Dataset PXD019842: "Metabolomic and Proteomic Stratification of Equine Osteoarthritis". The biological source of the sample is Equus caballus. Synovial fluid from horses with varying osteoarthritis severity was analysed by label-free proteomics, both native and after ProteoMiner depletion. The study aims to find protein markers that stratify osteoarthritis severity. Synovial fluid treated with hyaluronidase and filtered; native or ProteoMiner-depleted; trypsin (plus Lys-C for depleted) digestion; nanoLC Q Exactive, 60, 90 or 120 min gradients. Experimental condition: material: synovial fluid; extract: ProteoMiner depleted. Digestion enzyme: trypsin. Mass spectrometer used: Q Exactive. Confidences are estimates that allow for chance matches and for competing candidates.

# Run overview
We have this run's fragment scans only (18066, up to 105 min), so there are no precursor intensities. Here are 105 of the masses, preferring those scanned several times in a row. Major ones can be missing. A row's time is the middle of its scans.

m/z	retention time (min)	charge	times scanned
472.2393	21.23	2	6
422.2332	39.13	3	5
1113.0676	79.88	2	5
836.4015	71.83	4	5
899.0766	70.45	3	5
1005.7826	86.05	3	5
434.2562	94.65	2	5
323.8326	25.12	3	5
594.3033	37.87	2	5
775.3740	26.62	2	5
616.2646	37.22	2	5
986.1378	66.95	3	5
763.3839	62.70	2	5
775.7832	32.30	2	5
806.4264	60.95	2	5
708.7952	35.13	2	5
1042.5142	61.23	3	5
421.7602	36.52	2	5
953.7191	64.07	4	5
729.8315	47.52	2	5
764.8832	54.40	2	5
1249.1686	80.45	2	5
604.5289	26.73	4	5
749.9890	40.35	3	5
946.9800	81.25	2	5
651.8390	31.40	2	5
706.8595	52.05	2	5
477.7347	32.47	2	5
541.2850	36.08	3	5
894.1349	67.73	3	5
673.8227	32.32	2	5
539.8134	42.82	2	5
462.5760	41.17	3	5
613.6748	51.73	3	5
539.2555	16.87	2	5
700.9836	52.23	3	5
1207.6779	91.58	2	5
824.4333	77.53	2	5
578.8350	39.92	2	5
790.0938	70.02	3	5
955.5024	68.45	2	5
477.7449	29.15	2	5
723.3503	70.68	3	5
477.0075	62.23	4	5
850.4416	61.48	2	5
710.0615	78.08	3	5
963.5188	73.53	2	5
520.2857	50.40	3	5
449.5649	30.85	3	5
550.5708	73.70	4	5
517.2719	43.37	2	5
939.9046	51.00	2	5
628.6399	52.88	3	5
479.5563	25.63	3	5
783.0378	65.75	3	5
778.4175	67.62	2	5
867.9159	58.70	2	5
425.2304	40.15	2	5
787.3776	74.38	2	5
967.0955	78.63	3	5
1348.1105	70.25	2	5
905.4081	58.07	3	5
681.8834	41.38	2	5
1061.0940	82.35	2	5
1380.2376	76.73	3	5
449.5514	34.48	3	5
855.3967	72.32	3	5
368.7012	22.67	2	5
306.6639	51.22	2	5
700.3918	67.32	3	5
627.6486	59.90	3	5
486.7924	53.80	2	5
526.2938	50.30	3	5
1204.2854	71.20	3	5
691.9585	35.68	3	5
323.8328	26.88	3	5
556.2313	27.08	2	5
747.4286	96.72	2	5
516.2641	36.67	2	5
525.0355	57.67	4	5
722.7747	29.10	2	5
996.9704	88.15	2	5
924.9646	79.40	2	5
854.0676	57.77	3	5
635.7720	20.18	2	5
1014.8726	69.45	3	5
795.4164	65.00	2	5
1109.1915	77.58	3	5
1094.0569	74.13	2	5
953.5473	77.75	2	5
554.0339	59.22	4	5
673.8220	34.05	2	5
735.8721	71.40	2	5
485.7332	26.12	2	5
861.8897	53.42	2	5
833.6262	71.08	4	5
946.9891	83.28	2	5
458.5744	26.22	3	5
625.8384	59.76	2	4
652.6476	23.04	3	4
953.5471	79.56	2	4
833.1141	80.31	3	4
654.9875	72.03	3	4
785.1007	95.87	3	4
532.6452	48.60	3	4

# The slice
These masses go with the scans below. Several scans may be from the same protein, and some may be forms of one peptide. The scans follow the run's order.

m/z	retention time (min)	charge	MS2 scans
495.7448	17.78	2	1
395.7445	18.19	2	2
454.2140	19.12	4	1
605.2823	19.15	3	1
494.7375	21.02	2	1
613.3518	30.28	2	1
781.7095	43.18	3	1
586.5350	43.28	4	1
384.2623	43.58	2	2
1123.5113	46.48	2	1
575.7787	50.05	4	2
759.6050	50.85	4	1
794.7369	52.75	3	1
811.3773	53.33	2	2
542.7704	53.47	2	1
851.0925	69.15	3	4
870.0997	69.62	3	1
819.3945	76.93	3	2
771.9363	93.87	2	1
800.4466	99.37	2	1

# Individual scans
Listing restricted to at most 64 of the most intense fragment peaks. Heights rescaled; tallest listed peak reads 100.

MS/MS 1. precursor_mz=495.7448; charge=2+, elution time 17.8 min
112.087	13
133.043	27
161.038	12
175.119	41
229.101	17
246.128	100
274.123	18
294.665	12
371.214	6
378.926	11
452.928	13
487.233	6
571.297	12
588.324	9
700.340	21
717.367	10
Potential peptides:
#1 C(+57.02)LEAEGRR, probability 90%
Source protein: Coagulation factor XII (F12, F7DGR1)
Annotation:
m/z 246.128: a2
m/z 175.119: y1
m/z 133.043: a1
m/z 700.340: y6-NH3
m/z 274.123: b2
m/z 112.087: imm R-NH3
m/z 294.665: y5^2+
m/z 571.297: y5-NH3
m/z 717.367: y6
m/z 588.324: y5
m/z 371.214: y3-NH3
m/z 487.233: prec-NH3^2+

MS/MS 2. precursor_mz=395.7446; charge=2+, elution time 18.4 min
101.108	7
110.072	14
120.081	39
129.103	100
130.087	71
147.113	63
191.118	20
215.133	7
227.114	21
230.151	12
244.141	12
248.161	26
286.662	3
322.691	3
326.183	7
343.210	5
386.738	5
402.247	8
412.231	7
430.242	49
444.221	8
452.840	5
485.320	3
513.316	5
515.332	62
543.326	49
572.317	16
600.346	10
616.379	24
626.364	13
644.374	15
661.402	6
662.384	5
Potential peptides: no confident match

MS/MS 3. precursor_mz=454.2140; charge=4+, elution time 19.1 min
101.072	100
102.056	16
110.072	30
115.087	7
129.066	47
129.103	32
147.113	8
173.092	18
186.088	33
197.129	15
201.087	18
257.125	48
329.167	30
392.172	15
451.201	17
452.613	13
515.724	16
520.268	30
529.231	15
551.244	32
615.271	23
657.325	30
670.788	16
Potential peptides:
#1 AGQLSQGAAEEDHGC(+57.02)RK, probability 99%
Source protein: C-type mannose receptor 2 (MRC2, F6SEM5)
Annotation:
m/z 101.072: a2
m/z 257.125: b3
m/z 129.066: b2
m/z 186.088: GQ internal
m/z 129.103: y1-H2O
m/z 551.244: y9^2+
m/z 329.167: y5^2+
m/z 520.268: y4
m/z 657.325: y5
m/z 110.072: imm H
m/z 615.271: y11^2+
m/z 201.087: AE internal
m/z 173.092: AE-CO internal
m/z 451.201: y7^2+
m/z 670.788: y12-NH3^2+
m/z 102.056: imm E
m/z 515.724: y8^2+
m/z 147.113: y1

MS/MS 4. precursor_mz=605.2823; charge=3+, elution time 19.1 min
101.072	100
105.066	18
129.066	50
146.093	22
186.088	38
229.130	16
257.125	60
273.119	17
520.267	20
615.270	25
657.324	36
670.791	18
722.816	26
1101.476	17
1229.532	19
Same neutral mass as scan 3, in a different charge state and at about the same time. Shared peaks include that scan's b2, b3, y4, y5 and y11^2+.
Potential peptides:
#1 AGQLSQGAAEEDHGC(+57.02)RK, probability 90%
Source protein: C-type mannose receptor 2 (MRC2, F6SEM5)
Annotation:
m/z 101.072: a2
m/z 257.125: b3
m/z 129.066: b2
m/z 186.088: GQ internal
m/z 657.324: y5
m/z 722.816: y13^2+
m/z 615.270: y11^2+
m/z 520.267: y4
m/z 1229.532: y11
m/z 670.791: y12-NH3^2+
m/z 1101.476: y9
m/z 273.119: SQG internal
m/z 229.130: a3

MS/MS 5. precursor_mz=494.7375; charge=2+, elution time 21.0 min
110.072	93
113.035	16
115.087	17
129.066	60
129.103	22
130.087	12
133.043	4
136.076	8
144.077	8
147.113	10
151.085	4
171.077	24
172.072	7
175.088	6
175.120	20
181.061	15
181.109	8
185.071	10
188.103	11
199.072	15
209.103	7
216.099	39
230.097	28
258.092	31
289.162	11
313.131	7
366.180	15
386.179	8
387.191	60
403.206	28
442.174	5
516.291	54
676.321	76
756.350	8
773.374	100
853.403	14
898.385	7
Potential peptides:
#1 TNPC(+57.02)LNGGR, probability 99%
Source protein: Coagulation factor XII (F12, F7DGR1)
Annotation:
m/z 773.374: y7
m/z 676.321: y6
m/z 387.191: y7^2+
m/z 516.291: y5
m/z 216.099: b2
m/z 258.092: PC(+57.02) internal
m/z 403.206: y4
m/z 230.097: PC(+57.02)-CO internal
m/z 175.120: y1
m/z 199.072: b2-NH3
m/z 289.162: y3
m/z 188.103: a2
m/z 386.179: y4-NH3
m/z 144.077: NG-CO internal
m/z 756.350: y7-NH3
m/z 172.072: NG internal
m/z 133.043: imm C(cam)

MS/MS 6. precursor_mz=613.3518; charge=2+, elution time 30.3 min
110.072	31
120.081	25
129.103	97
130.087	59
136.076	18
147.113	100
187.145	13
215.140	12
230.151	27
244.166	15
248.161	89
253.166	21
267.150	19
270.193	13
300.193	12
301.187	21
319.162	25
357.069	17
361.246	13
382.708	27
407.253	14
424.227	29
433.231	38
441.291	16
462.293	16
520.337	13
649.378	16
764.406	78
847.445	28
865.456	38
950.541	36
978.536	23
Potential peptides:
#1 LRHLEDTLTK, probability 99%
Source protein: a variant or close relative of Serpin family A member 1 (SERPINA1, A0A5F5PRE7)
Annotation:
m/z 147.113: y1
m/z 129.103: y1-H2O
m/z 248.161: y2
m/z 764.406: b6
m/z 130.087: y1-NH3
m/z 865.456: b7
m/z 433.231: b7^2+
m/z 950.541: a8
m/z 110.072: imm H
m/z 424.227: b7-H2O^2+
m/z 847.445: b7-H2O
m/z 382.708: b6^2+
m/z 230.151: y2-H2O
m/z 978.536: b8
m/z 253.166: b2-NH3
m/z 649.378: b5
m/z 462.293: y4
m/z 407.253: b3
m/z 187.145: TL-CO internal
m/z 520.337: b4
m/z 270.193: b2
m/z 361.246: y3
m/z 215.140: TL internal

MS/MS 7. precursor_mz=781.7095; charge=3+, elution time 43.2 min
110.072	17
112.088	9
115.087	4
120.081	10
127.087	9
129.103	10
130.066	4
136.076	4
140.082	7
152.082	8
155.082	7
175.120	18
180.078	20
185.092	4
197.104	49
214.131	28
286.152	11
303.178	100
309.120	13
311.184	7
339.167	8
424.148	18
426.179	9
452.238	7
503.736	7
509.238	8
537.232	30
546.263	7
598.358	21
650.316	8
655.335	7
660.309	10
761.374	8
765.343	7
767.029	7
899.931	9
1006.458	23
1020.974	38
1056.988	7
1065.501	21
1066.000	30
Potential peptides:
#1 GRPGPRPWC(+57.02)ATTPSFEQDQR, probability 90%
Source protein: Coagulation factor XII (F12, F7DGR1)
Annotation:
m/z 303.178: y2
m/z 197.104: b2-NH3
m/z 1020.974: b18^2+
m/z 1066.000: y18^2+ isotope
m/z 214.131: b2
m/z 1006.458: y8
m/z 1065.501: y18^2+
m/z 175.120: y1
m/z 286.152: y2-NH3
m/z 120.081: imm F
m/z 112.088: imm R-NH3
m/z 127.087: PG-CO internal
m/z 761.374: b14^2+
m/z 311.184: b3
m/z 546.263: y4
m/z 503.736: y8^2+
m/z 1056.988: y18-NH3^2+
m/z 155.082: PG internal
m/z 185.092: PS internal

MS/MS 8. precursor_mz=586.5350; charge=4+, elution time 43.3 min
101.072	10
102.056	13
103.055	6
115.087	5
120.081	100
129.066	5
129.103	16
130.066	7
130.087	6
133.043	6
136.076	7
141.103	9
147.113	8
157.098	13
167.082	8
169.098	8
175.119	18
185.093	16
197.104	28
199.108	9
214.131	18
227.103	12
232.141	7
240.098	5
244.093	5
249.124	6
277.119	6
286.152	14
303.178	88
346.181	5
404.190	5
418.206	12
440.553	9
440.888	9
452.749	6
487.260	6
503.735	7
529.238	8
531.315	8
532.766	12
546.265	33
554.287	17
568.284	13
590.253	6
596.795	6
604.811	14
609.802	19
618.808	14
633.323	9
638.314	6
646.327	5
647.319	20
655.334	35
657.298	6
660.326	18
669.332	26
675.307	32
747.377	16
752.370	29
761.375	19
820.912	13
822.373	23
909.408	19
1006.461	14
The same neutral mass as scan 7, at another charge and at about the same time. Shared peaks include that scan's b2, b14^2+, y1, y2, y4, y8 and y8^2+.
Potential peptides:
#1 GRPGPRPWC(+57.02)ATTPSFEQDQR, probability 99%
Source protein: Coagulation factor XII (F12, F7DGR1)
Annotation:
m/z 120.081: imm F
m/z 303.178: y2
m/z 546.265: y4
m/z 675.307: y5
m/z 752.370: b14-H2O^2+
m/z 197.104: b2-NH3
m/z 669.332: b12^2+
m/z 822.373: y6
m/z 609.802: b11-H2O^2+
m/z 761.375: b14^2+
m/z 909.408: y7
m/z 214.131: b2
m/z 660.326: b12-H2O^2+
m/z 175.119: y1
m/z 185.093: PS internal
m/z 286.152: y2-NH3
m/z 618.808: b11^2+
m/z 1006.461: y8
m/z 102.056: imm E
m/z 157.098: PS-CO internal
m/z 568.284: b10^2+
m/z 418.206: y3
m/z 532.766: b9^2+
m/z 101.072: imm Q
m/z 199.108: TP internal
m/z 167.082: PS-H2O internal
m/z 529.238: y4-NH3
m/z 503.735: y8^2+
m/z 249.124: FE-CO internal
m/z 277.119: FE internal
m/z 657.298: y5-H2O
m/z 133.043: imm C(cam)
m/z 452.749: b8^2+
m/z 244.093: QD internal

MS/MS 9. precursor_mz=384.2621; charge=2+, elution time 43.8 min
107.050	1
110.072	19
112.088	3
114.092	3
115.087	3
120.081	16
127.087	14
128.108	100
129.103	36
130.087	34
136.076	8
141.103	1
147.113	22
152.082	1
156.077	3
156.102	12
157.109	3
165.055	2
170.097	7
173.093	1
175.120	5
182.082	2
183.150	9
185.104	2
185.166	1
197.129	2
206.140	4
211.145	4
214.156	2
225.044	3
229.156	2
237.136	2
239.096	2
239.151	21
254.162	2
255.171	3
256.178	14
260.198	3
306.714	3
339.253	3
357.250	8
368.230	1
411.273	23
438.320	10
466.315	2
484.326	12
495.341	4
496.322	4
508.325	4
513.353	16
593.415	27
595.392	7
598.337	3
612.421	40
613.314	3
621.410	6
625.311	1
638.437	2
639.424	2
Potential peptides:
#1 KPKGPIK, probability 85%
#2 none of these, probability 15%
Source protein: Titin (TTN, A0A5F5PKC5)
Annotation:
m/z 129.103: y1-H2O
m/z 130.087: y1-NH3
m/z 593.415: a6
m/z 411.273: b4
m/z 147.113: y1
m/z 357.250: y3
m/z 621.410: b6
m/z 508.325: b5
m/z 206.140: b4^2+
m/z 260.198: y2
m/z 639.424: y6

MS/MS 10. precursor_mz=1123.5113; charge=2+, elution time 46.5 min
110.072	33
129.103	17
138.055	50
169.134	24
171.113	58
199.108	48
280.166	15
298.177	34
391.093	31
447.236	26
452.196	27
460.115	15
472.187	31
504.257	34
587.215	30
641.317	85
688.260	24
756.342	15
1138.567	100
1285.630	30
Potential peptides:
#1 TPVC(+57.02)DDC(+57.02)IFPATIDHGHYK, probability 99%
Source protein: Complement component 4 binding protein alpha (C4BPA, A0A3Q2HVB6)
Annotation:
m/z 1138.567: y10
m/z 641.317: y5
m/z 171.113: a2
m/z 199.108: b2
m/z 504.257: y4
m/z 298.177: b3
m/z 110.072: imm H
m/z 391.093: C(+57.02)DD internal
m/z 472.187: PVC(+57.02)D internal
m/z 587.215: PVC(+57.02)DD internal
m/z 1285.630: y11
m/z 447.236: y3
m/z 688.260: b6
m/z 129.103: y1-H2O
m/z 280.166: b3-H2O
m/z 756.342: y6

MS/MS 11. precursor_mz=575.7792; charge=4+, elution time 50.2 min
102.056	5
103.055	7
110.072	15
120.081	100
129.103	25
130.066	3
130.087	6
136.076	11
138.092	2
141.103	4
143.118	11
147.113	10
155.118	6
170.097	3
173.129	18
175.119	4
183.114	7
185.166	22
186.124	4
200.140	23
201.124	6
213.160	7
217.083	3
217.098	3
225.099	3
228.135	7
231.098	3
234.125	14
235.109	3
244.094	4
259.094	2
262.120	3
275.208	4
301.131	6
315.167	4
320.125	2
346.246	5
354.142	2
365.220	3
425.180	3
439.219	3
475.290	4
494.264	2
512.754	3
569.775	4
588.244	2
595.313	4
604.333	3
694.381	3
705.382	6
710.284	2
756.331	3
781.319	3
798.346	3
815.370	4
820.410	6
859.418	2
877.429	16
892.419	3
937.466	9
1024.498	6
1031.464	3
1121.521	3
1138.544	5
Potential peptides:
#1 NLYHSEAFSINFGDTEEAKK, probability 99%
Source protein: Serpin family A member 1 (SERPINA1, A0A5F5PRE7)
Annotation:
m/z 120.081: imm F
m/z 129.103: y1-H2O
m/z 200.140: a2
m/z 173.129: SI-CO internal
m/z 877.429: y8
m/z 110.072: imm H
m/z 234.125: NF-CO internal
m/z 136.076: imm Y
m/z 147.113: y1
m/z 228.135: b2
m/z 183.114: SI-H2O internal
m/z 301.131: YH internal
m/z 1024.498: y9
m/z 705.382: y6
m/z 201.124: SI internal
m/z 820.410: y7
m/z 130.087: y1-NH3
m/z 102.056: imm E
m/z 1138.544: y10
m/z 346.246: y3
m/z 275.208: y2
m/z 475.290: y4
m/z 569.775: y10^2+
m/z 815.370: b7
m/z 315.167: SIN internal
m/z 231.098: TE internal
m/z 217.098: FS-H2O internal
m/z 512.754: y9^2+
m/z 439.219: y8^2+
m/z 262.120: NF internal
m/z 604.333: y5
m/z 1121.521: y10-NH3
m/z 425.180: HSEA internal
m/z 225.099: HS internal
m/z 235.109: FS internal
m/z 217.083: SE internal
m/z 1031.464: b9-H2O
m/z 859.418: y8-H2O
m/z 354.142: HSE internal
m/z 259.094: EE internal
m/z 320.125: FGD internal

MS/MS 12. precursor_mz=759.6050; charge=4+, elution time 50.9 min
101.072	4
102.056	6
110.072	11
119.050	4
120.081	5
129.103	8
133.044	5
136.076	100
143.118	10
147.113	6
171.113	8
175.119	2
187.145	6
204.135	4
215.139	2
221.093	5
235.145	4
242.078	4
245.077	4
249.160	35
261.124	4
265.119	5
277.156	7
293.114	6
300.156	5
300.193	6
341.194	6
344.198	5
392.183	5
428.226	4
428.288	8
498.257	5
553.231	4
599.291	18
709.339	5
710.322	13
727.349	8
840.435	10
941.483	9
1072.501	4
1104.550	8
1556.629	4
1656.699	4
Potential peptides:
#1 IYGSDEDLC(+57.02)ARPYYEVYTIQGNSHGK, probability 90%
Source protein: C-type mannose receptor 2 (MRC2, F6SEM5)
Annotation:
m/z 136.076: imm Y
m/z 249.160: a2
m/z 599.291: y6
m/z 710.322: y7-NH3
m/z 110.072: imm H
m/z 840.435: y8
m/z 941.483: y9
m/z 1104.550: y10
m/z 129.103: y1-H2O
m/z 727.349: y7
m/z 277.156: b2
m/z 187.145: TI-CO internal
m/z 147.113: y1
m/z 102.056: imm E
m/z 341.194: y3
m/z 293.114: YE internal
m/z 709.339: y7-H2O
m/z 265.119: YT internal
m/z 133.044: imm C(cam)
m/z 221.093: YG internal
m/z 392.183: YEV internal
m/z 261.124: PY internal
m/z 245.077: DE internal
m/z 204.135: y2
m/z 428.226: y4
m/z 101.072: imm Q
m/z 553.231: PYYE internal
m/z 215.139: TI internal

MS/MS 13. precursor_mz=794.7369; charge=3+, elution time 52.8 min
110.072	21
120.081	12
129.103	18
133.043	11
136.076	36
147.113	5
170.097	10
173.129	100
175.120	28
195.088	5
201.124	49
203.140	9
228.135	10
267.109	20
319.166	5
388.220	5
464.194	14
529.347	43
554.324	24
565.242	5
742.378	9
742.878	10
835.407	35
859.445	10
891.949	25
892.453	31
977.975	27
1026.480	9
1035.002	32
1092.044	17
Potential peptides:
#1 SLLNGDIGEC(+57.02)TDRAHVDIQLR, probability 90%
Source protein: Thiol proteinase inhibitor (KNG1, A0A5F5PUE2)
Annotation:
m/z 173.129: a2
m/z 201.124: b2
m/z 529.347: y4
m/z 835.407: y14^2+
m/z 1035.002: y18^2+
m/z 892.453: y15^2+ isotope
m/z 175.120: y1
m/z 977.975: y17^2+
m/z 891.949: y15^2+
m/z 554.324: y9^2+
m/z 110.072: imm H
m/z 133.043: imm C(cam)
m/z 228.135: LN internal
m/z 742.878: y12^2+ isotope
m/z 1026.480: y18-NH3^2+
m/z 742.378: y12^2+

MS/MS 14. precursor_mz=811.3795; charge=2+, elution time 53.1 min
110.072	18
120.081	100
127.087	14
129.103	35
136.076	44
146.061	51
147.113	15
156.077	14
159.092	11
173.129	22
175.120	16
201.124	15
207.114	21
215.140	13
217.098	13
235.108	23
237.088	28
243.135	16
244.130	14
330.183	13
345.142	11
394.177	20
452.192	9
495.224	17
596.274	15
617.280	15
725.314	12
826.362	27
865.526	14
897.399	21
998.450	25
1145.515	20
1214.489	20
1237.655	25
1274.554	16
Potential peptides:
#1 FSIEFTATETTC(+57.02)SK, probability 99%
Source protein: Thiol proteinase inhibitor (KNG1, A0A5F5PUE2)
Annotation:
m/z 120.081: imm F
m/z 129.103: y1-H2O
m/z 826.362: y7
m/z 998.450: y9
m/z 235.108: b2
m/z 173.129: SI-CO internal
m/z 897.399: y8
m/z 207.114: a2
m/z 394.177: y3
m/z 1145.515: y10
m/z 495.224: y4
m/z 243.135: IE internal
m/z 1274.554: y11
m/z 147.113: y1
m/z 201.124: SI internal
m/z 596.274: y5
m/z 215.140: IE-CO internal
m/z 330.183: b3-H2O
m/z 217.098: b2-H2O
m/z 725.314: y6

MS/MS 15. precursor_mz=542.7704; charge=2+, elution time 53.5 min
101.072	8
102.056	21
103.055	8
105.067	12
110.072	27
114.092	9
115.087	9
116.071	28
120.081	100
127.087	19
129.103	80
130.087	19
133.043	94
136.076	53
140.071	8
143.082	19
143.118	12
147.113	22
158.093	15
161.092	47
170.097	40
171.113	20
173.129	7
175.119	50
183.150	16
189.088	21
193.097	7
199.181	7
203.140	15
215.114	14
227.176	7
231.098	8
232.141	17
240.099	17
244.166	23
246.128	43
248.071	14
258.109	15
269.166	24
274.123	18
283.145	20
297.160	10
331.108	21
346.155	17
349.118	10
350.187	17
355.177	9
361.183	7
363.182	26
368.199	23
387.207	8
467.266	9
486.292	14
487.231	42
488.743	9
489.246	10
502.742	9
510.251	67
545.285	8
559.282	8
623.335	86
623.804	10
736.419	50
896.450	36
Potential peptides:
#1 TSC(+57.02)LLFMGR, probability 99%
Source protein: Serpin family D member 1 (SERPIND1, F7BM31)
Annotation:
m/z 120.081: imm F
m/z 133.043: imm C(cam)
m/z 623.335: y5
m/z 510.251: y4
m/z 175.119: y1
m/z 736.419: y6
m/z 161.092: a2
m/z 896.450: y7
m/z 363.182: y3
m/z 331.108: b3-H2O
m/z 189.088: b2
m/z 232.141: y2
m/z 346.155: y3-NH3
m/z 158.093: y1-NH3
m/z 215.114: y2-NH3
m/z 349.118: b3
m/z 387.207: C(+57.02)LL internal

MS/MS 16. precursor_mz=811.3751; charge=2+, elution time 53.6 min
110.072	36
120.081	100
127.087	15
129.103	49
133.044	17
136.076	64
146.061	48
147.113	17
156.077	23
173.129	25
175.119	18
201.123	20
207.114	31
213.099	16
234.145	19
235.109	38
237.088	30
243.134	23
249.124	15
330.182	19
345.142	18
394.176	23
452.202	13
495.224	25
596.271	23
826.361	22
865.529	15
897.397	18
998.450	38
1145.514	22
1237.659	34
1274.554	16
Same precursor as scan 14. Shared peaks include scan 14's y3, y4, y5, y7, y8, y9, y10 and y11.
Potential peptides:
#1 FSIEFTATETTC(+57.02)SK, probability 99%
Source protein: Thiol proteinase inhibitor (KNG1, A0A5F5PUE2)
Annotation:
m/z 120.081: imm F
m/z 129.103: y1-H2O
m/z 235.109: b2
m/z 998.450: y9
m/z 207.114: a2
m/z 495.224: y4
m/z 173.129: SI-CO internal
m/z 243.134: IE internal
m/z 596.271: y5
m/z 394.176: y3
m/z 826.361: y7
m/z 1145.514: y10
m/z 201.123: SI internal
m/z 234.145: y2
m/z 330.182: b3-H2O
m/z 897.397: y8
m/z 133.044: imm C(cam)
m/z 147.113: y1
m/z 1274.554: y11
m/z 249.124: FT internal

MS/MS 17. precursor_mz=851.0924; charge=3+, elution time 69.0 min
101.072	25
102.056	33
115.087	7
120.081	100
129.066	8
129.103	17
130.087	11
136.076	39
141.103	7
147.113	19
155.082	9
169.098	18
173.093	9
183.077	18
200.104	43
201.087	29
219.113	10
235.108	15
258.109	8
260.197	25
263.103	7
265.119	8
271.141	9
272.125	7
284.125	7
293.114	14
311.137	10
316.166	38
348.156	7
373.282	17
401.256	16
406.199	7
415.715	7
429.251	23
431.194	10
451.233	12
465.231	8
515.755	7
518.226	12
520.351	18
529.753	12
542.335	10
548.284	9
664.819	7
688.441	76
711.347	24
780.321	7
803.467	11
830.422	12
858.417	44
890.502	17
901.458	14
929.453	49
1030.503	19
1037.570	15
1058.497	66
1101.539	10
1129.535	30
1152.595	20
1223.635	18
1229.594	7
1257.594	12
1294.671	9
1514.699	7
Potential peptides:
#1 VREYYFAEAQAADFSDPAFILK, probability 99%
Source protein: Serpin family D member 1 (SERPIND1, F7BM31)
Annotation:
m/z 120.081: imm F
m/z 688.441: y6
m/z 1058.497: b8
m/z 929.453: b7
m/z 858.417: b6
m/z 200.104: AQ internal
m/z 136.076: imm Y
m/z 316.166: PAF internal
m/z 102.056: imm E
m/z 1129.535: b9
m/z 201.087: AE internal
m/z 101.072: imm Q
m/z 260.197: y2
m/z 711.347: b5
m/z 429.251: PAFI internal
m/z 1152.595: y10
m/z 147.113: y1
m/z 1030.503: a8
m/z 183.077: AE-H2O internal
m/z 169.098: PA internal
m/z 520.351: y4
m/z 1223.635: y11
m/z 890.502: y8
m/z 373.282: y3
m/z 129.103: y1-H2O
m/z 1037.570: y9
m/z 235.108: FS internal
m/z 901.458: a7
m/z 293.114: EY internal
m/z 1257.594: b10
m/z 830.422: a6
m/z 529.753: b8^2+
m/z 130.087: y1-NH3
m/z 803.467: y7
m/z 311.137: YF internal
m/z 542.335: PAFIL internal
m/z 219.113: FA internal
m/z 431.194: DPAF internal
m/z 1101.539: a9
m/z 271.141: AQA internal
m/z 173.093: AE-CO internal
m/z 548.284: b4
m/z 1294.671: y12
m/z 265.119: EY-CO internal
m/z 465.231: b7^2+
m/z 258.109: AAD internal
m/z 1229.594: a10
m/z 141.103: PA-CO internal
m/z 284.125: DPA internal
m/z 263.103: DF internal
m/z 348.156: FAE internal
m/z 1514.699: b13
m/z 664.819: b11^2+
m/z 272.125: AEA internal

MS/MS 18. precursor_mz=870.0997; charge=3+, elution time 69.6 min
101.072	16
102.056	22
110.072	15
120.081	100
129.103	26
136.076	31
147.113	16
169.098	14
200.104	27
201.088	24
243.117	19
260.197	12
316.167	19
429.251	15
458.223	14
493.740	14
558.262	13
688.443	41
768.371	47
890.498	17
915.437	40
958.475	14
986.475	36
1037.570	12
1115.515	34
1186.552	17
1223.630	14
Relative to scan 17, this peptide measures about 57.02 Da heavier. Recurring here: scan 17's y1, y2, y6, y8, y9 and y11. Moved by the same mass, divided by the ion's charge: that scan's b5 to 768.371, b6 to 915.437, b7 to 986.475, b7^2+ to 493.740, b8 to 1115.515.
Potential peptides:
#1 (+57.02)-VREYYFAEAQAADFSDPAFILK, probability 75%
#2 none of these, probability 25%
Source protein: Serpin family D member 1 (SERPIND1, F7BM31), if the peptide is right
Annotation:
m/z 120.081: imm F
m/z 768.371: b5
m/z 688.443: y6
m/z 915.437: b6
m/z 986.475: b7
m/z 1115.515: b8
m/z 136.076: imm Y
m/z 200.104: AQ internal
m/z 129.103: a1
m/z 201.088: AE internal
m/z 102.056: imm E
m/z 316.167: PAF internal
m/z 1186.552: b9
m/z 890.498: y8
m/z 101.072: imm Q
m/z 147.113: y1
m/z 429.251: PAFI internal
m/z 493.740: b7^2+
m/z 1223.630: y11
m/z 458.223: b6^2+
m/z 958.475: a7
m/z 169.098: PA internal
m/z 558.262: b8^2+
m/z 260.197: y2
m/z 1037.570: y9

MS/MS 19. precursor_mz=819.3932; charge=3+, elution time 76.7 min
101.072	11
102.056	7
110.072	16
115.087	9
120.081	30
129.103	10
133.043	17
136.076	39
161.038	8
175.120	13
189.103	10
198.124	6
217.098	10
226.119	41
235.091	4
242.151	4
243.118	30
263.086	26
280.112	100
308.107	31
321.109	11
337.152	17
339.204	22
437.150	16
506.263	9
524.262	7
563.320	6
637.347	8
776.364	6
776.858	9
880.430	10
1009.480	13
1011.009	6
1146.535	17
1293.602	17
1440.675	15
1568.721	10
Potential peptides:
#1 C(+57.02)FEPQLLQFFHENEIWYR, probability 99%
Source protein: Coagulation factor XII (F12, F7DGR1)
Annotation:
m/z 280.112: a2
m/z 226.119: PQ internal
m/z 136.076: imm Y
m/z 308.107: b2
m/z 120.081: imm F
m/z 339.204: PQL internal
m/z 133.043: a1
m/z 1146.535: y8
m/z 1293.602: y9
m/z 110.072: imm H
m/z 437.150: b3
m/z 1440.675: y10
m/z 1009.480: y7
m/z 175.120: y1
m/z 101.072: imm Q
m/z 1568.721: y11
m/z 880.430: y6
m/z 637.347: y4
m/z 524.262: y3
m/z 102.056: imm E
m/z 776.364: y11-NH3^2+
m/z 198.124: PQ-CO internal
m/z 242.151: QL internal

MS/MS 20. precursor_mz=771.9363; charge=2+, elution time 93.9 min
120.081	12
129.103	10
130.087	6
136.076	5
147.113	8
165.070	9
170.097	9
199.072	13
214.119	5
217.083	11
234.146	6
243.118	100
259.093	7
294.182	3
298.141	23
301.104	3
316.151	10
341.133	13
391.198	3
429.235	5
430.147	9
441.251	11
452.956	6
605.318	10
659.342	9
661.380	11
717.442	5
Potential peptides:
#1 DTVLALVNYIFFK, probability 99%
Source protein: Serpin family A member 1 (SERPINA1, A0A5F5PRE7)
Annotation:
m/z 298.141: b3-H2O
m/z 199.072: b2-H2O
m/z 120.081: imm F
m/z 217.083: b2
m/z 441.251: y3
m/z 316.151: b3
m/z 129.103: y1-H2O
m/z 147.113: y1
m/z 130.087: y1-NH3
m/z 429.235: b4
m/z 136.076: imm Y
m/z 391.198: NYI internal
m/z 294.182: y2

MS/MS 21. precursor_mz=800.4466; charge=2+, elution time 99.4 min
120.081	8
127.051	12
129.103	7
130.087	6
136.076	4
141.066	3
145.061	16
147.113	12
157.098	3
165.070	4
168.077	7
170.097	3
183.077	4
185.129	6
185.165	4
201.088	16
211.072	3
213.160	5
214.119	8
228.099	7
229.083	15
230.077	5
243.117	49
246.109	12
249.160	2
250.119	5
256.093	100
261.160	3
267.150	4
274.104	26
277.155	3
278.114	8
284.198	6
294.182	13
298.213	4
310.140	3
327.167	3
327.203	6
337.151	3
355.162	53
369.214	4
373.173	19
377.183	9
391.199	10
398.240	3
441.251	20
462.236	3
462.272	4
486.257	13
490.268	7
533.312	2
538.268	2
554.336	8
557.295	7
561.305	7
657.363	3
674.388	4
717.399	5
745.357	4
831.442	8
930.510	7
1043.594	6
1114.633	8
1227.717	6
Compared with scan 20, the neutral mass is about 57.02 Da heavier. Recurring here: that scan's y1, y2 and y3. Shifted by that mass: scan 20's b2 to 274.104, b3 to 373.173, b4 to 486.257.
Potential peptides:
#1 (+57.02)-DTVLALVNYIFFK, probability 70%
#2 none of these, probability 30%
Source protein: Serpin family A member 1 (SERPINA1, A0A5F5PRE7), if the peptide is right
Annotation:
m/z 256.093: b2-H2O
m/z 355.162: b3-H2O
m/z 274.104: b2
m/z 441.251: y3
m/z 373.173: b3
m/z 145.061: a1
m/z 294.182: y2
m/z 486.257: b4
m/z 246.109: a2
m/z 147.113: y1
m/z 391.199: NYI internal
m/z 377.183: VNY internal
m/z 1114.633: y9
m/z 278.114: NY internal
m/z 831.442: y6
m/z 120.081: imm F
m/z 554.336: y4
m/z 214.119: VN internal
m/z 557.295: b5
m/z 930.510: y7
m/z 490.268: LVNY internal
m/z 129.103: y1-H2O
m/z 185.129: LA internal
m/z 327.203: LVN internal
m/z 1227.717: y10
m/z 130.087: y1-NH3
m/z 284.198: VLA internal
m/z 1043.594: y8
m/z 250.119: NY-CO internal
m/z 213.160: VL internal
m/z 717.399: y5
m/z 185.165: VL-CO internal
m/z 298.213: LAL internal
m/z 136.076: imm Y
m/z 398.240: ALVN internal
m/z 277.155: y2-NH3
m/z 261.160: IF internal
m/z 538.268: NYIF internal

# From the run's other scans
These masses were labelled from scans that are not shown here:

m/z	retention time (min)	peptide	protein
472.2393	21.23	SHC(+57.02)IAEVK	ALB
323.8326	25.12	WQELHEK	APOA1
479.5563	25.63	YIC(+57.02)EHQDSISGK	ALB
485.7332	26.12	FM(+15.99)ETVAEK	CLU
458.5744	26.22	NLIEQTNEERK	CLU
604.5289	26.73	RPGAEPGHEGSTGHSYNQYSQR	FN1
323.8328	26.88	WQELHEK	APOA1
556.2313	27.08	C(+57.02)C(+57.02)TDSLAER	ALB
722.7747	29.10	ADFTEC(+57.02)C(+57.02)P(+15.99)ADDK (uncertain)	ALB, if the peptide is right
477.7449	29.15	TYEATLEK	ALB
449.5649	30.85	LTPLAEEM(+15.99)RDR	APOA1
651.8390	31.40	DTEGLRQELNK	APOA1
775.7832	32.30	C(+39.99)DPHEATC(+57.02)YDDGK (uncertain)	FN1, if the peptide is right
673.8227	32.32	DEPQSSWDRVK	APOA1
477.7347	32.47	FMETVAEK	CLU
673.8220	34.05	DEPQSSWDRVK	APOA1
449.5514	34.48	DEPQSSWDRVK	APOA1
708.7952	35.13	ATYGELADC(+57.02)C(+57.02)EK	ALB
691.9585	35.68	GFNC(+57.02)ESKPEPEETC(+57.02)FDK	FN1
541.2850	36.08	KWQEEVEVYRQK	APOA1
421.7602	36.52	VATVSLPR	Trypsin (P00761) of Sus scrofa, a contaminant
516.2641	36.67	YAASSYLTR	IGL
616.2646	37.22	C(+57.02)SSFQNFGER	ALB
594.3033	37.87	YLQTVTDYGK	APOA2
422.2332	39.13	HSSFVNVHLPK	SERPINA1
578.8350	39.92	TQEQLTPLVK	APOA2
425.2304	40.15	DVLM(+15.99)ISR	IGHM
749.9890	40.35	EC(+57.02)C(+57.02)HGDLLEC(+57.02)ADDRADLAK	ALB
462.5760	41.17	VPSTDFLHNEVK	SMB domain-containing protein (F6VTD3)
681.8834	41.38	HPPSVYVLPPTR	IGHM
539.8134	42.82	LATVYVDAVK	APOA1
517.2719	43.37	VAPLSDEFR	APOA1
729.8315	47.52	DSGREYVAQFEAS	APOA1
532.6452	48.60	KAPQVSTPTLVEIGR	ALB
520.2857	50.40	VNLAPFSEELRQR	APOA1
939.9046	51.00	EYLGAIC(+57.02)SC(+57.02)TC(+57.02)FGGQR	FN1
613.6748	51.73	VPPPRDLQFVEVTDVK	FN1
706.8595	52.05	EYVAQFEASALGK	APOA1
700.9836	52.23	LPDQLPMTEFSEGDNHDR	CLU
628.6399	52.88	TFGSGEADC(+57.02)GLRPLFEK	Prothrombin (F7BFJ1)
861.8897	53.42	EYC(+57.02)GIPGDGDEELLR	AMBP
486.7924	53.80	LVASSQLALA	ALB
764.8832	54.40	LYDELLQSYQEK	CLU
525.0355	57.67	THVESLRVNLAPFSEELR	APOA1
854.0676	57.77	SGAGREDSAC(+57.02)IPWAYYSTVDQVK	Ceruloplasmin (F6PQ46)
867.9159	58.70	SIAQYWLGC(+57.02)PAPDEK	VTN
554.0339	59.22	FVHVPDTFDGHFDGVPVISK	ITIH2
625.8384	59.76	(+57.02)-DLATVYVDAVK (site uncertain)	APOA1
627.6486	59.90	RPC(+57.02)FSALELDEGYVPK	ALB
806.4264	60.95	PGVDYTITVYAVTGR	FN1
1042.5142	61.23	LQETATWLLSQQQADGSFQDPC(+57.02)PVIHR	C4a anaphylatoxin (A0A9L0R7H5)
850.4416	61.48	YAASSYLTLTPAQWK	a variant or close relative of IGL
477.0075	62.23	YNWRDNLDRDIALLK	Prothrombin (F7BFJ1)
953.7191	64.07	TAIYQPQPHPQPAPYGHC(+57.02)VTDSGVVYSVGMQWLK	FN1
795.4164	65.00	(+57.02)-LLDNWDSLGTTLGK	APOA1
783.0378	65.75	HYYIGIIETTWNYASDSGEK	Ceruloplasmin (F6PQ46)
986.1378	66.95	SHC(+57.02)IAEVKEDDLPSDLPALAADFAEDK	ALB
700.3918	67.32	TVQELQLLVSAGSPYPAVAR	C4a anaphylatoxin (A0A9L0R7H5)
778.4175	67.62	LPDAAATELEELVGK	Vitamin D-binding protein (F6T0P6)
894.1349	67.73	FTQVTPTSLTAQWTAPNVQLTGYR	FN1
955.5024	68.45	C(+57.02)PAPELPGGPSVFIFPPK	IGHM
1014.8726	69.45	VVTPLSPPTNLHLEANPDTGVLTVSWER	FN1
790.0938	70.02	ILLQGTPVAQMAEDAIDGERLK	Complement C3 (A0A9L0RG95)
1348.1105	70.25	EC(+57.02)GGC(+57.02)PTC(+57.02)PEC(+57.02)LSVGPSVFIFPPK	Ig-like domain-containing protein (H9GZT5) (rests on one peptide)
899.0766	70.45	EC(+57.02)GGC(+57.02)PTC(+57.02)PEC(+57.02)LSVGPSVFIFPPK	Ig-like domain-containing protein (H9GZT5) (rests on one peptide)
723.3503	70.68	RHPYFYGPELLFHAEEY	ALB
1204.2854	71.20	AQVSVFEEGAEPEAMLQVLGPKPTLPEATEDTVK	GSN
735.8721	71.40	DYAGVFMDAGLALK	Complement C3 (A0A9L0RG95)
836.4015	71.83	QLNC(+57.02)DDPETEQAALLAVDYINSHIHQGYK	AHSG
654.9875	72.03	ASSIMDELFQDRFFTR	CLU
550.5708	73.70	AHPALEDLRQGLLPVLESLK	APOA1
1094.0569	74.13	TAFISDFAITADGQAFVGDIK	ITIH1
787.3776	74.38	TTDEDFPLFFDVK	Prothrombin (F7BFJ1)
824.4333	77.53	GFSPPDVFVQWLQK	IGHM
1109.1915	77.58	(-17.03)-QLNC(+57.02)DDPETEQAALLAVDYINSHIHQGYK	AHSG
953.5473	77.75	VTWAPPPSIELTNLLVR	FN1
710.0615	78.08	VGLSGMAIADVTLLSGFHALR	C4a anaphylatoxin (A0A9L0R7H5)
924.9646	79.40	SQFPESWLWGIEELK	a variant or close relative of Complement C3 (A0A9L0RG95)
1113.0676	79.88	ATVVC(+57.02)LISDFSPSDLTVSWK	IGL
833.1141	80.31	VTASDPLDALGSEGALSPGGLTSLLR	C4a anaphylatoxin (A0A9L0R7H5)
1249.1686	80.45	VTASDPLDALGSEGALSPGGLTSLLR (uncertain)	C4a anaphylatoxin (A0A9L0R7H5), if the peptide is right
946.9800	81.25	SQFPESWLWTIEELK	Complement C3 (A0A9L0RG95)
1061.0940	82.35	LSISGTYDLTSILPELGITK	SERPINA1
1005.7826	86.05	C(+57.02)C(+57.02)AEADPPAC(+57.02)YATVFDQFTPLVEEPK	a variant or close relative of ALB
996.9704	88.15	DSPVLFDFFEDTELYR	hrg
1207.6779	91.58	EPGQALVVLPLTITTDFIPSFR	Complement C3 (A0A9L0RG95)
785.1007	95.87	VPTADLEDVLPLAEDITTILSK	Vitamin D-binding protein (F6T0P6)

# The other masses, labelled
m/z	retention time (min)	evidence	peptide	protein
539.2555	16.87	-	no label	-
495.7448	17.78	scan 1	C(+57.02)LEAEGRR	F12
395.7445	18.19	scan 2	no label	-
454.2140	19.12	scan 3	AGQLSQGAAEEDHGC(+57.02)RK	MRC2
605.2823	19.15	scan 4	AGQLSQGAAEEDHGC(+57.02)RK	MRC2
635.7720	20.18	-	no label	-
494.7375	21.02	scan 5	TNPC(+57.02)LNGGR	F12
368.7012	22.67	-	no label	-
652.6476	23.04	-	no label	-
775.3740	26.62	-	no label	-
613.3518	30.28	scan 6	LRHLEDTLTK	a variant or close relative of SERPINA1
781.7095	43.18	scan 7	GRPGPRPWC(+57.02)ATTPSFEQDQR	F12
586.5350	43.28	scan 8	GRPGPRPWC(+57.02)ATTPSFEQDQR	F12
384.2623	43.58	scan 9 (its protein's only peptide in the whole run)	KPKGPIK	TTN (rests on one peptide)
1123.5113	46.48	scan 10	TPVC(+57.02)DDC(+57.02)IFPATIDHGHYK	C4BPA
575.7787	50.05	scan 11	NLYHSEAFSINFGDTEEAKK	SERPINA1
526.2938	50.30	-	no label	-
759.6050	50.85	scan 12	IYGSDEDLC(+57.02)ARPYYEVYTIQGNSHGK	MRC2
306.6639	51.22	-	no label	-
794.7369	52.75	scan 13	SLLNGDIGEC(+57.02)TDRAHVDIQLR	KNG1
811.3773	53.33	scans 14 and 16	FSIEFTATETTC(+57.02)SK	KNG1
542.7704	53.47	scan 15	TSC(+57.02)LLFMGR	SERPIND1
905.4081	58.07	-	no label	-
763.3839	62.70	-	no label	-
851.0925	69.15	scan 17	VREYYFAEAQAADFSDPAFILK	SERPIND1
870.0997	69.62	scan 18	(+57.02)-VREYYFAEAQAADFSDPAFILK (uncertain)	SERPIND1, if the peptide is right
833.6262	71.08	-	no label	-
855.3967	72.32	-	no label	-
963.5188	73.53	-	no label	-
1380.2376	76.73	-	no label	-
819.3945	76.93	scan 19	C(+57.02)FEPQLLQFFHENEIWYR	F12
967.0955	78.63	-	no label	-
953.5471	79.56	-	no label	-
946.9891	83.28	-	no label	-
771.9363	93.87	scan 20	DTVLALVNYIFFK	SERPINA1
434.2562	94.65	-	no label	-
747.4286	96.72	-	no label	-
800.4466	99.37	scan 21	(+57.02)-DTVLALVNYIFFK (uncertain)	SERPINA1, if the peptide is right

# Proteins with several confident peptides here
- Scans 1, 5, 7, 8 and 19: 4 peptides of Coagulation factor XII (F12, F7DGR1). These scans cover residues 65-84, 135-152 and 180-196 of its 615 residues.
- Scans 3, 4 and 12: 2 peptides of C-type mannose receptor 2 (MRC2, F6SEM5). These scans cover residues 129-154 and 476-492 of its 1456 residues.
- Scans 6, 11 and 20: 3 peptides of Serpin family A member 1 (SERPINA1, A0A5F5PRE7) or of its close relatives. Scan 21 may belong here too.
- Scans 13, 14 and 16: 2 peptides of Thiol proteinase inhibitor (KNG1, A0A5F5PUE2). These scans cover residues 222-242 and 319-332 of its 653 residues.
- Scans 15 and 17: 2 peptides of Serpin family D member 1 (SERPIND1, F7BM31). These scans cover residues 237-258 and 481-489 of its 496 residues. Scan 18 may belong here too.